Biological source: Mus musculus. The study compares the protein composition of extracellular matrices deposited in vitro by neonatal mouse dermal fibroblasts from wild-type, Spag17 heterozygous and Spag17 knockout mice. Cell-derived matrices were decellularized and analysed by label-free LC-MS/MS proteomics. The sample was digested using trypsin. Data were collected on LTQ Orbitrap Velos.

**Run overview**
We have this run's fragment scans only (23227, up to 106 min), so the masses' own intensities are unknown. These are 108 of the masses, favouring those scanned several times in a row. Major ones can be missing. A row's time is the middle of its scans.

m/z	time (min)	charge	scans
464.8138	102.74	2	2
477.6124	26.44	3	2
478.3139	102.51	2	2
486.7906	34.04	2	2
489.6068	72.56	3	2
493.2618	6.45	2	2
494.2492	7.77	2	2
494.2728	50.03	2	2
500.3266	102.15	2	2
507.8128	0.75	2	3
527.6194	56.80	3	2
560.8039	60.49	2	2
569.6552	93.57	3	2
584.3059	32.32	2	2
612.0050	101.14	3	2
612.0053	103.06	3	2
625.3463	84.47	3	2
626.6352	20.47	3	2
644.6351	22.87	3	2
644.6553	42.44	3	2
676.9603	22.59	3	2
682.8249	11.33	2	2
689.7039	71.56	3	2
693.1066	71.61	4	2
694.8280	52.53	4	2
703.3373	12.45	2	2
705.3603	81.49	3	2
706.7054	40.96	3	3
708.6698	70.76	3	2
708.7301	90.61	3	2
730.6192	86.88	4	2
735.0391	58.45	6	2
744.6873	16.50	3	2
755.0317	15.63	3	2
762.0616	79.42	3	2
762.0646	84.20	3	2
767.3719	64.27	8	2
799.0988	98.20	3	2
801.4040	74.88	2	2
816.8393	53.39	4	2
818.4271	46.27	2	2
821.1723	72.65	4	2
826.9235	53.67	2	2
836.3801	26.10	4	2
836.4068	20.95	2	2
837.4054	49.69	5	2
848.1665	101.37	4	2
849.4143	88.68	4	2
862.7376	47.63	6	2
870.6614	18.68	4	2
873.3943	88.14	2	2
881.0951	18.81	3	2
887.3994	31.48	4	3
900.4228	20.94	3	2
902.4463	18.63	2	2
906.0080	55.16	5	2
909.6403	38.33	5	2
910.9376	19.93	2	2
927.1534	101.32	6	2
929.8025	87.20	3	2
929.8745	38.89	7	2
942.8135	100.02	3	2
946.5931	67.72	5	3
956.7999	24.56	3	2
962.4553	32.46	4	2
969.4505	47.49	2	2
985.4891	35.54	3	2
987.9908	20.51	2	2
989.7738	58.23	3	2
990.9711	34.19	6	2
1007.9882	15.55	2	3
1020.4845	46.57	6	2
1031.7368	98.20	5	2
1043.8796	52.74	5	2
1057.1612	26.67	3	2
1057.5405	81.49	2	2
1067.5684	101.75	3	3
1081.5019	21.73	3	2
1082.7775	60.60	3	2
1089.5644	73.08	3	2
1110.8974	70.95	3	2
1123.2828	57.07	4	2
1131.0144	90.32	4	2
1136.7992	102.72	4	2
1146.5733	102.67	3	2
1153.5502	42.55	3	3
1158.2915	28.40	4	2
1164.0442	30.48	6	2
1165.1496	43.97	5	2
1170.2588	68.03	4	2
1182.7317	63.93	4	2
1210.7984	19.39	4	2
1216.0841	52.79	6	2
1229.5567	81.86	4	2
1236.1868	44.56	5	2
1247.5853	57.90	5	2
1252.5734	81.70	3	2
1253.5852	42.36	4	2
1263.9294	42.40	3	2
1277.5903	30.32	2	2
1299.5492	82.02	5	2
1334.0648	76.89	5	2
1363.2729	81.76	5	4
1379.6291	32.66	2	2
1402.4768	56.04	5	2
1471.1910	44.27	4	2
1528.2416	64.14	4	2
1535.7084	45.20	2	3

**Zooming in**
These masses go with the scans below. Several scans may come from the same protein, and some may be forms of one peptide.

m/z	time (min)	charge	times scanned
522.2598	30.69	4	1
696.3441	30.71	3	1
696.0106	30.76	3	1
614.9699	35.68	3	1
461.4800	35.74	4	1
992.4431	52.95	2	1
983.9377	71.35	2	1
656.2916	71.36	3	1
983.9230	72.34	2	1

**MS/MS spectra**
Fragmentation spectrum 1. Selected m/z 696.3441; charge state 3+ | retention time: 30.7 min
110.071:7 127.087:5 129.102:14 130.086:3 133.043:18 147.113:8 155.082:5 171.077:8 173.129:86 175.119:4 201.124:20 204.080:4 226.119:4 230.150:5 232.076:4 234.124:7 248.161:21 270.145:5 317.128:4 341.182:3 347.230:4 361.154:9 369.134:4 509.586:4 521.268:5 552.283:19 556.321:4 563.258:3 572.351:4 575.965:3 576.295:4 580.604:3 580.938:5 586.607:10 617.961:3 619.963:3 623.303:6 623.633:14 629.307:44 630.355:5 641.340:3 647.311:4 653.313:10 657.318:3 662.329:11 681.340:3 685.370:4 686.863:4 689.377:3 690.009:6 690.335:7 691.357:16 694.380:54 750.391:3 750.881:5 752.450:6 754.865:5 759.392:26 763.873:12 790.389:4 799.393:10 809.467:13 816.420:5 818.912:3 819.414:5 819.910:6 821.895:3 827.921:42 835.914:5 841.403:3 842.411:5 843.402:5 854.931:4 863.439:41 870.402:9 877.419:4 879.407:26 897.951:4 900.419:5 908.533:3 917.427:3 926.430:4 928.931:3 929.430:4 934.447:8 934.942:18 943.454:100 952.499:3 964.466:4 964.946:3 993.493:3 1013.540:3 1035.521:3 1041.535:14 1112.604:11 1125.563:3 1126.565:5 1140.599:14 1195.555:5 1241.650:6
Candidates:
1) TVC[Carbamidomethyl]AHEELLRADLC[Carbamidomethyl]RDK selected as M+1 (99%)
Matched peaks: 110.071 Imm-H | 129.102 y1-H2O | 130.086 y1-NH3 | 133.043 Imm-C(cam) | 147.113 y1 | 173.129 a2 | 201.124 b2 | 204.080 int. C[Carbamidomethyl]A-CO | 232.076 int. C[Carbamidomethyl]A | 361.154 b3 | 369.134 int. C[Carbamidomethyl]AH | 575.965 y14+++ | 576.295 y14+++ M+1 | 629.307 y15+++ | 630.355 y10++ | 662.329 y16+++ | 690.009 parent-H2O+++ | 690.335 parent-NH3+++ | 691.357 y5 | 750.391 y12-H2O++ | 750.881 y12-NH3++ | 759.392 y12++ | 818.912 y13-H2O++ | 819.414 y13-NH3++ | 819.910 y13-NH3++ M+1 | 827.921 y13++ | 854.931 y14-NH3++ | 863.439 y14++ | 877.419 y7 | 934.447 y15-H2O++ | 934.942 y15-NH3++ | 943.454 y15++

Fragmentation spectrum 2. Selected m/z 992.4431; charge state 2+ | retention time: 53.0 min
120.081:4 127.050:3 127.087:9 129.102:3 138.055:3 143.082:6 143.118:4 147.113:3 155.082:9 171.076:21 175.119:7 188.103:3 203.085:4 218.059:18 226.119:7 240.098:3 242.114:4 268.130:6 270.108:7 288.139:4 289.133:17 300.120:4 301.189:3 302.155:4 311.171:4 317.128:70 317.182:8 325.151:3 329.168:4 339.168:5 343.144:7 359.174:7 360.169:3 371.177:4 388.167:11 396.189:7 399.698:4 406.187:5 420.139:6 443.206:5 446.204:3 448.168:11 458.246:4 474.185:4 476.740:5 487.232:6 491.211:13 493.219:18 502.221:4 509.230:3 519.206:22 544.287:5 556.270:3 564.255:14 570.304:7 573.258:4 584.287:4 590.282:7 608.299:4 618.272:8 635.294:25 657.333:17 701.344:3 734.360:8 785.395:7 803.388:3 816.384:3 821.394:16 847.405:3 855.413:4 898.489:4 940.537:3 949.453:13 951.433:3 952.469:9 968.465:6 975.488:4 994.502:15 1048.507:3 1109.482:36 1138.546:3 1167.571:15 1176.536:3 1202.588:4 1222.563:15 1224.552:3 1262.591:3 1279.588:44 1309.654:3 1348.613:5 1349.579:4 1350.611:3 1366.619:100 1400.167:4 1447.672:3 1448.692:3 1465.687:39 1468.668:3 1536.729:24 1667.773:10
Candidates:
1) C[Carbamidomethyl]GVMAVSGLC[Carbamidomethyl]QSVAASC[Carbamidomethyl]AR (99%)
Matched peaks: 143.082 int. AA | 175.119 y1 | 203.085 int. MA | 218.059 b2 | 288.139 int. GVM | 289.133 a3 | 302.155 int. VMA | 317.128 b3 | 359.174 int. GVMA | 406.187 y3 | 448.168 b4 | 491.211 a5 | 493.219 y4 | 519.206 b5 | 564.255 y5 | 590.282 a6 | 618.272 b6 | 635.294 y6 | 734.360 y7 | 803.388 y8-H2O | 821.394 y8 | 949.453 y9 | 1109.482 y10 | 1222.563 y11 | 1279.588 y12 | 1348.613 y13-H2O | 1366.619 y13 | 1447.672 y14-H2O | 1465.687 y14 | 1536.729 y15 | 1667.773 y16

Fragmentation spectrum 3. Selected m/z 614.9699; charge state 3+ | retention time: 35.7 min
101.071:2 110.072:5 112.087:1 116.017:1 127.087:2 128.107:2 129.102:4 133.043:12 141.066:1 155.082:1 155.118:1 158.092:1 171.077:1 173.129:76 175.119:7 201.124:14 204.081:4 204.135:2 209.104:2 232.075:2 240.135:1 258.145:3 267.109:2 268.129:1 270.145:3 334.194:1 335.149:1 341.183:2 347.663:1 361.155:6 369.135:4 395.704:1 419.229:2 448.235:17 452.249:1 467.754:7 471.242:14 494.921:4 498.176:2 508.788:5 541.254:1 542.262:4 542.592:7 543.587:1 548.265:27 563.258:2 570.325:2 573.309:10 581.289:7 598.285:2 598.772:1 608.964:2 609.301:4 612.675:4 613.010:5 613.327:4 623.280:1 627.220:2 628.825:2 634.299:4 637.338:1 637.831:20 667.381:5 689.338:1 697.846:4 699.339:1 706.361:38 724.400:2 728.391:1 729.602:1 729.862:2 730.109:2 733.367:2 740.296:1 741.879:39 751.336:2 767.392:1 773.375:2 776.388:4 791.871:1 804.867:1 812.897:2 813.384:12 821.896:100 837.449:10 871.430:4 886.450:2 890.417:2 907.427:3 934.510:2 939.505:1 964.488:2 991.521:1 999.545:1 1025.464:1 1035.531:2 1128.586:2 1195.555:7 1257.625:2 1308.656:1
Candidates:
1) TVC[Carbamidomethyl]AHEELLRADLC[Carbamidomethyl]R (99%)
Matched peaks: 110.072 Imm-H | 112.087 Imm-R-NH3 | 133.043 Imm-C(cam) | 158.092 y1-NH3 | 173.129 a2 | 175.119 y1 | 201.124 b2 | 204.081 int. C[Carbamidomethyl]A-CO | 209.104 int. AH | 232.075 int. C[Carbamidomethyl]A | 267.109 int. HE | 335.149 y2 | 361.155 b3 | 369.135 int. C[Carbamidomethyl]AH | 395.704 y6++ | 448.235 y3 | 452.249 y7++ | 494.921 y12+++ | 498.176 int. C[Carbamidomethyl]AHE | 508.788 y8++ | 548.265 y13+++ | 563.258 y4 | 573.309 y9++ | 581.289 y14+++ | 608.964 parent-H2O+++ | 609.301 parent-NH3+++ | 628.825 y10-H2O++ | 634.299 y5 | 637.831 y10++ | 689.338 b12-H2O++ | 697.846 y11-NH3++ | 706.361 y11++ | 733.367 y12-NH3++ | 741.879 y12++ | 773.375 y6-NH3 | 812.897 y13-H2O++ | 813.384 y13-NH3++ | 821.896 y13++ | 871.430 y14++ | 886.450 y7-NH3 | 999.545 y8-NH3 | 1128.586 y9-NH3 | 1257.625 y10-NH3

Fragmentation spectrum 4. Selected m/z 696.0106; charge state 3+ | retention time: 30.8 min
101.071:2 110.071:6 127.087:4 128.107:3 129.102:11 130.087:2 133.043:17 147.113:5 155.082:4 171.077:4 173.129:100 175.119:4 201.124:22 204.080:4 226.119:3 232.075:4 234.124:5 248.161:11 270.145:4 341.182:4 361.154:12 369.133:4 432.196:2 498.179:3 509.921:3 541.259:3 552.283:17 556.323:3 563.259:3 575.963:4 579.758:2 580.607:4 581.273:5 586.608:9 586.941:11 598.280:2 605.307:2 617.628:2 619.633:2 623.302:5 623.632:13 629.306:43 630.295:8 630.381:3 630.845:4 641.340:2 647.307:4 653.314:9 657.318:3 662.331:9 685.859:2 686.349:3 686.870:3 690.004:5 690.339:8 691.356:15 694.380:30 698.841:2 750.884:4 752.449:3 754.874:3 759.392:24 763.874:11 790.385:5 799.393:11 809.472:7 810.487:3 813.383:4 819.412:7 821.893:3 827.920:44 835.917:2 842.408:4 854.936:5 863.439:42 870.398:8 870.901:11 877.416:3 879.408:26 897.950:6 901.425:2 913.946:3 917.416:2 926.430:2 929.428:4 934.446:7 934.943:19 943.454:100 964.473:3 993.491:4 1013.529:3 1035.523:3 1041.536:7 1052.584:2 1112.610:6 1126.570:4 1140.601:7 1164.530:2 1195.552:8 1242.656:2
Against scan 3, the neutral mass is about 243.12 Da heavier. Shared peaks include scan 3's b2 and b3. Moved by the same mass, divided by the ion's charge: that scan's y3 to 691.356 (y5 here), y5 to 877.416 (y7 here), y10++ to 759.392 (y12++ here), y11++ to 827.920 (y13++ here), y12++ to 863.439 (y14++ here).
Candidates:
1) TVC[Carbamidomethyl]AHEELLRADLC[Carbamidomethyl]RDK (99%)
Matched peaks: 110.071 Imm-H | 129.102 y1-H2O | 130.087 y1-NH3 | 133.043 Imm-C(cam) | 147.113 y1 | 173.129 a2 | 201.124 b2 | 204.080 int. C[Carbamidomethyl]A-CO | 232.075 int. C[Carbamidomethyl]A | 361.154 b3 | 369.133 int. C[Carbamidomethyl]AH | 432.196 b4 | 498.179 int. C[Carbamidomethyl]AHE | 575.963 y14+++ | 605.307 b10++ | 629.306 y15+++ | 662.331 y16+++ | 685.859 y11-H2O++ | 690.004 parent-H2O+++ | 690.339 parent-NH3+++ | 691.356 y5 | 750.884 y12-NH3++ | 754.874 b13++ | 759.392 y12++ | 819.412 y13-NH3++ | 827.920 y13++ | 863.439 y14++ | 877.416 y7 | 934.446 y15-H2O++ | 934.943 y15-NH3++ | 943.454 y15++ | 1242.656 y10-NH3

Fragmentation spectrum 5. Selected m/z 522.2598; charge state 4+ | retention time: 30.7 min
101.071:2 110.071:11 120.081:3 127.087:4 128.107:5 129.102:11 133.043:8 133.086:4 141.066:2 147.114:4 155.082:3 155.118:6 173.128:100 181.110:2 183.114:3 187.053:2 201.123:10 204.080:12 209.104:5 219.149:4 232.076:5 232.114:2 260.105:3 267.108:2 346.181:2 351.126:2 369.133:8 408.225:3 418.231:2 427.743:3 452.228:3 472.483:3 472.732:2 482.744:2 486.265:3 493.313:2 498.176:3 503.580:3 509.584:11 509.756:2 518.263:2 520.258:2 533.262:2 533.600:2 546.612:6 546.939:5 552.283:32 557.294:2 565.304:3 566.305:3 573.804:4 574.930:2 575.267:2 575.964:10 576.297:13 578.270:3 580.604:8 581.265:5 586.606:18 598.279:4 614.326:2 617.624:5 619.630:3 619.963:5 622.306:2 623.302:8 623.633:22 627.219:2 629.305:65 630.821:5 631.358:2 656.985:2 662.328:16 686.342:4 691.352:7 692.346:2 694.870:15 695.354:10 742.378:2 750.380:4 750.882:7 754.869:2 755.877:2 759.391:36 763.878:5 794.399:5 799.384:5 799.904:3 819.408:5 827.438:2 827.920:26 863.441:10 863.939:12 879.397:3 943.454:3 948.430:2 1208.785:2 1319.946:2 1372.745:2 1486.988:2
Same neutral mass as scan 4, in a different charge state and at about the same time. Recurring here: scan 4's y5, y12++, y13++, y14++, y14+++, y15++, y15+++ and y16+++.
Candidates:
1) TVC[Carbamidomethyl]AHEELLRADLC[Carbamidomethyl]RDK (99%)
Matched peaks: 110.071 Imm-H | 129.102 y1-H2O | 133.043 Imm-C(cam) | 147.114 y1 | 173.128 a2 | 181.110 int. AH-CO | 183.114 b2-H2O | 201.123 b2 | 204.080 int. C[Carbamidomethyl]A-CO | 209.104 int. AH | 232.076 int. C[Carbamidomethyl]A | 260.105 int. VC[Carbamidomethyl] | 267.108 int. HE | 346.181 y5++ | 369.133 int. C[Carbamidomethyl]AH | 498.176 int. C[Carbamidomethyl]AHE | 552.283 y13+++ | 573.804 y9++ | 575.964 y14+++ | 576.297 y14+++ M+1 | 578.270 y4 | 629.305 y15+++ | 662.328 y16+++ | 691.352 y5 | 694.870 y11++ | 750.380 y12-H2O++ | 750.882 y12-NH3++ | 759.391 y12++ | 819.408 y13-NH3++ | 827.920 y13++ | 863.441 y14++ | 863.939 y14++ M+1 | 943.454 y15++

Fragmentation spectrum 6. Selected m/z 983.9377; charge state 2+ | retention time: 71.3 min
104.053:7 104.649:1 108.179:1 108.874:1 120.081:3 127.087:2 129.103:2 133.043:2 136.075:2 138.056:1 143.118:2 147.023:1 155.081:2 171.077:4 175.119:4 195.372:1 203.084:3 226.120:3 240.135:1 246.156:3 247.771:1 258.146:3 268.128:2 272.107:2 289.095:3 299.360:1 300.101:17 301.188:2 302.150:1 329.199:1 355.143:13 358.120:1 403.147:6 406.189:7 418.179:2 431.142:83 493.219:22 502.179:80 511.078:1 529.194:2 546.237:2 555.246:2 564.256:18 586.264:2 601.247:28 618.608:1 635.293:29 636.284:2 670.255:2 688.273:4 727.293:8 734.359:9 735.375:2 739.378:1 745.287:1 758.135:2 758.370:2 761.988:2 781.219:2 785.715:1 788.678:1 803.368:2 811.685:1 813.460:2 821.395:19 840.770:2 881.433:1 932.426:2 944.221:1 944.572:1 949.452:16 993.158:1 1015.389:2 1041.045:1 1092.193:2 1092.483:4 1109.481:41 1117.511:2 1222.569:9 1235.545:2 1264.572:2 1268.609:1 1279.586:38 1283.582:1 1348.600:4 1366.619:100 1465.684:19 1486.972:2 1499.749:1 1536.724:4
Against scan 2, the neutral mass is about 17.01 Da lighter. The peaks in common include scan 2's y8, y9, y10, y11, y12, y13, y14 and y15. Shifted by that mass: scan 2's b6 to 601.247.
Candidates:
1) C[Pyro-carbamidomethyl]GVMAVSGLC[Carbamidomethyl]QSVAASC[Carbamidomethyl]AR (75%)
Matched peaks: 104.053 Imm-M | 133.043 Imm-C(cam) | 175.119 y1 | 203.084 int. MA | 240.135 int. AVS-H2O | 246.156 y2 | 258.146 int. AVS | 272.107 a3 | 289.095 int. C[Carbamidomethyl]Q | 300.101 b3 | 403.147 a4 | 406.189 y3 | 418.179 int. SGLC[Carbamidomethyl] | 431.142 b4 | 493.219 y4 | 502.179 b5 | 555.246 y10++ | 564.256 y5 | 601.247 b6 | 635.293 y6 | 688.273 b7 | 727.293 b8-H2O | 734.359 y7 | 821.395 y8 | 932.426 y9-NH3 | 949.452 y9 | 1109.481 y10 | 1222.569 y11 | 1279.586 y12 | 1348.600 y13-H2O | 1366.619 y13 | 1465.684 y14 | 1536.724 y15

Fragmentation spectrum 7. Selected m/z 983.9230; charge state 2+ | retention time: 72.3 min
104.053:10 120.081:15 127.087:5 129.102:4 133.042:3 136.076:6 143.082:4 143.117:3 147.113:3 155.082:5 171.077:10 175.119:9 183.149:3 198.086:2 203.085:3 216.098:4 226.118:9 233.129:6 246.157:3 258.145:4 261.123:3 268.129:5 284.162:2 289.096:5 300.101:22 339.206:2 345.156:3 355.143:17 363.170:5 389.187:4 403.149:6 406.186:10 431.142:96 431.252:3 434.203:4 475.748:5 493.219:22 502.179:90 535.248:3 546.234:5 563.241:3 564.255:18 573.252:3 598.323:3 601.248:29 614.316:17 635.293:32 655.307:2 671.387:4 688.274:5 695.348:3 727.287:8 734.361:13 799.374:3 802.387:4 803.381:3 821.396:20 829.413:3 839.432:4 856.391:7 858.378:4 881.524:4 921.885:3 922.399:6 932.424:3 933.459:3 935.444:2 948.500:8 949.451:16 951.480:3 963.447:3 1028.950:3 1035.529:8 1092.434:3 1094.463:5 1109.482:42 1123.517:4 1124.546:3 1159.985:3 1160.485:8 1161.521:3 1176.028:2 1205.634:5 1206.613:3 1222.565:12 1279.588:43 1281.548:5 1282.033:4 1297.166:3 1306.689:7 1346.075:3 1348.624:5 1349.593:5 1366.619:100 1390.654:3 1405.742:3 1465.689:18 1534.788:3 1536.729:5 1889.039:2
Candidates:
1) C[Pyro-carbamidomethyl]GVMAVSGLC[Carbamidomethyl]QSVAASC[Carbamidomethyl]AR (40%)
Matched peaks: 104.053 Imm-M | 133.042 Imm-C(cam) | 143.082 int. AA | 175.119 y1 | 198.086 int. QS-H2O | 203.085 int. MA | 216.098 int. QS | 246.157 y2 | 258.145 int. AVS | 289.096 int. C[Carbamidomethyl]Q | 300.101 b3 | 389.187 int. MAVS | 403.149 a4 | 406.186 y3 | 431.142 b4 | 493.219 y4 | 502.179 b5 | 564.255 y5 | 573.252 a6 | 601.248 b6 | 635.293 y6 | 688.274 b7 | 727.287 b8-H2O | 734.361 y7 | 803.381 y8-H2O | 821.396 y8 | 858.378 b9 | 932.424 y9-NH3 | 949.451 y9 | 1109.482 y10 | 1222.565 y11 | 1279.588 y12 | 1349.593 y13-NH3 | 1366.619 y13 | 1465.689 y14 | 1536.729 y15

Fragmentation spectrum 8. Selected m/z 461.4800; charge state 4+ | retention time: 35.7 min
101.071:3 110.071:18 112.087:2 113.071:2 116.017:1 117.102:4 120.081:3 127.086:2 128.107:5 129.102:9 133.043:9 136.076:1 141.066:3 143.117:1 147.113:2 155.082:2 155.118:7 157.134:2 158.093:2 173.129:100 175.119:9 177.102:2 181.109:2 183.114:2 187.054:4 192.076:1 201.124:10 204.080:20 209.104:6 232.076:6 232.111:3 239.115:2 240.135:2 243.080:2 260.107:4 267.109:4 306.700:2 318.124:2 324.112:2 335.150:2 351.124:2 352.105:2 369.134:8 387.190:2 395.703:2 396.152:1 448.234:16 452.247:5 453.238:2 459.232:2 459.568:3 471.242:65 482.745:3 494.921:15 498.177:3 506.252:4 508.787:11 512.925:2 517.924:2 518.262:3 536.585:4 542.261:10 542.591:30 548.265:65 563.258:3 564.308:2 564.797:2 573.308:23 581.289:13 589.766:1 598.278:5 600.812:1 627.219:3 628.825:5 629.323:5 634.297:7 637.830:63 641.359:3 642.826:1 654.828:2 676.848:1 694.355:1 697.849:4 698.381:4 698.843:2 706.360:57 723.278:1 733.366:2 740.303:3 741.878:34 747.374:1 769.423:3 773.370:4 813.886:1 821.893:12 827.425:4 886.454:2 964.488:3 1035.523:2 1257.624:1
Same neutral mass as scan 3, at another charge and at about the same time. Recurring here: scan 3's y9++, y10++, y11++, y12++, y12+++, y13++, y13+++ and y14+++.
Candidates:
1) TVC[Carbamidomethyl]AHEELLRADLC[Carbamidomethyl]R (99%)
Matched peaks: 110.071 Imm-H | 112.087 Imm-R-NH3 | 133.043 Imm-C(cam) | 158.093 y1-NH3 | 173.129 a2 | 175.119 y1 | 181.109 int. AH-CO | 183.114 b2-H2O | 201.124 b2 | 204.080 int. C[Carbamidomethyl]A-CO | 209.104 int. AH | 232.076 int. C[Carbamidomethyl]A | 232.111 int. VC[Carbamidomethyl]-CO | 239.115 int. HE-CO | 260.107 int. VC[Carbamidomethyl] | 267.109 int. HE | 318.124 y2-NH3 | 335.150 y2 | 369.134 int. C[Carbamidomethyl]AH | 387.190 y6-NH3++ | 395.703 y6++ | 396.152 int. HEE | 448.234 y3 | 452.247 y7++ | 471.242 y11+++ | 494.921 y12+++ | 498.177 int. C[Carbamidomethyl]AHE | 508.787 y8++ | 548.265 y13+++ | 563.258 y4 | 564.308 y9-H2O++ | 564.797 y9-NH3++ | 573.308 y9++ | 581.289 y14+++ | 628.825 y10-H2O++ | 629.323 y10-NH3++ | 634.297 y5 | 637.830 y10++ | 697.849 y11-NH3++ | 706.360 y11++ | 733.366 y12-NH3++ | 741.878 y12++ | 773.370 y6-NH3 | 821.893 y13++ | 886.454 y7-NH3 | 1257.624 y10-NH3

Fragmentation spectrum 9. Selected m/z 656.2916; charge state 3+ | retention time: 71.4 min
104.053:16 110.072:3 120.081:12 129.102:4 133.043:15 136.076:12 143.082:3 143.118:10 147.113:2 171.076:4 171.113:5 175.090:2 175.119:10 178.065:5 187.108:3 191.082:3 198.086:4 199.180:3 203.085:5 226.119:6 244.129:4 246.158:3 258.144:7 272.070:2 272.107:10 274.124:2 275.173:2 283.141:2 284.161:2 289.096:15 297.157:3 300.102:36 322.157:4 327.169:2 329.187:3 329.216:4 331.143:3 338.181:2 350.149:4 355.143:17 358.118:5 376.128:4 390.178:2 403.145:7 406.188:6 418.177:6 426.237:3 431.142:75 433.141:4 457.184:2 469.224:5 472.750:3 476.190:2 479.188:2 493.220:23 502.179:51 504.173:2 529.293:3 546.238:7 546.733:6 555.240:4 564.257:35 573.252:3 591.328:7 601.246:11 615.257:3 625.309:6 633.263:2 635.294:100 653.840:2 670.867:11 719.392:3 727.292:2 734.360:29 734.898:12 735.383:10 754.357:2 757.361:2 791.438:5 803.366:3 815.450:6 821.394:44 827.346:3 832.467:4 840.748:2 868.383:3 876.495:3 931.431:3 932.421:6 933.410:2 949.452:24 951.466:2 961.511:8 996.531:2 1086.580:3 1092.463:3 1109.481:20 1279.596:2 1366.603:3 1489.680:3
Compared with scan 2, this peptide measures about 17.02 Da lighter. The peaks in common include that scan's y4, y5, y6, y7, y8, y9, y10 and y12. Shifted by that mass: that scan's b3 to 300.102, b4 to 431.142, b5 to 502.179, b6 to 601.246.
Candidates:
1) C[Pyro-carbamidomethyl]GVMAVSGLC[Carbamidomethyl]QSVAASC[Carbamidomethyl]AR (75%)
Matched peaks: 104.053 Imm-M | 133.043 Imm-C(cam) | 143.082 int. AA | 143.118 int. AV-CO | 171.113 int. AV | 175.090 int. MA-CO | 175.119 y1 | 187.108 int. VS | 203.085 int. MA | 226.119 int. VSG-H2O | 244.129 int. VSG | 246.158 y2 | 258.144 int. AVS | 272.107 a3 | 274.124 int. LC[Carbamidomethyl] | 289.096 int. C[Carbamidomethyl]Q | 300.102 b3 | 331.143 int. GLC[Carbamidomethyl] | 358.118 int. C[Carbamidomethyl]QS-H2O | 376.128 int. C[Carbamidomethyl]QS | 403.145 a4 | 406.188 y3 | 418.177 int. SGLC[Carbamidomethyl] | 431.142 b4 | 476.190 y4-NH3 | 493.220 y4 | 502.179 b5 | 546.733 y10-NH3++ | 555.240 y10++ | 564.257 y5 | 573.252 a6 | 601.246 b6 | 635.294 y6 | 727.292 b8-H2O | 734.360 y7 | 821.394 y8 | 932.421 y9-NH3 | 949.452 y9 | 1092.463 y10-NH3 | 1109.481 y10 | 1279.596 y12

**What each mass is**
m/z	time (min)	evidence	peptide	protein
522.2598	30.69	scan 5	TVC[Carbamidomethyl]AHEELLRADLC[Carbamidomethyl]RDK	Mfap2
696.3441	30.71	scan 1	TVC[Carbamidomethyl]AHEELLRADLC[Carbamidomethyl]RDK selected as M+1	Mfap2
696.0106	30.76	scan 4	TVC[Carbamidomethyl]AHEELLRADLC[Carbamidomethyl]RDK	Mfap2
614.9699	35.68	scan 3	TVC[Carbamidomethyl]AHEELLRADLC[Carbamidomethyl]R	Mfap2
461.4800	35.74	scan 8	TVC[Carbamidomethyl]AHEELLRADLC[Carbamidomethyl]R	Mfap2
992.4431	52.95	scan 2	C[Carbamidomethyl]GVMAVSGLC[Carbamidomethyl]QSVAASC[Carbamidomethyl]AR	Mfap2
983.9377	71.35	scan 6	C[Pyro-carbamidomethyl]GVMAVSGLC[Carbamidomethyl]QSVAASC[Carbamidomethyl]AR (uncertain)	Mfap2, if the peptide is right
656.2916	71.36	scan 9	C[Pyro-carbamidomethyl]GVMAVSGLC[Carbamidomethyl]QSVAASC[Carbamidomethyl]AR (uncertain)	Mfap2, if the peptide is right
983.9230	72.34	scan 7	C[Pyro-carbamidomethyl]GVMAVSGLC[Carbamidomethyl]QSVAASC[Carbamidomethyl]AR (only a guess)	Mfap2, if the peptide is right

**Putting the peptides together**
- Scans 1, 2, 3, 4, 5 and 8: 3 peptides of Microfibrillar-associated protein 2 (Mfap2, P55002). These scans cover residues 140-156 and 160-178 of its 183 residues. Scans 6, 7 and 9 may belong here too.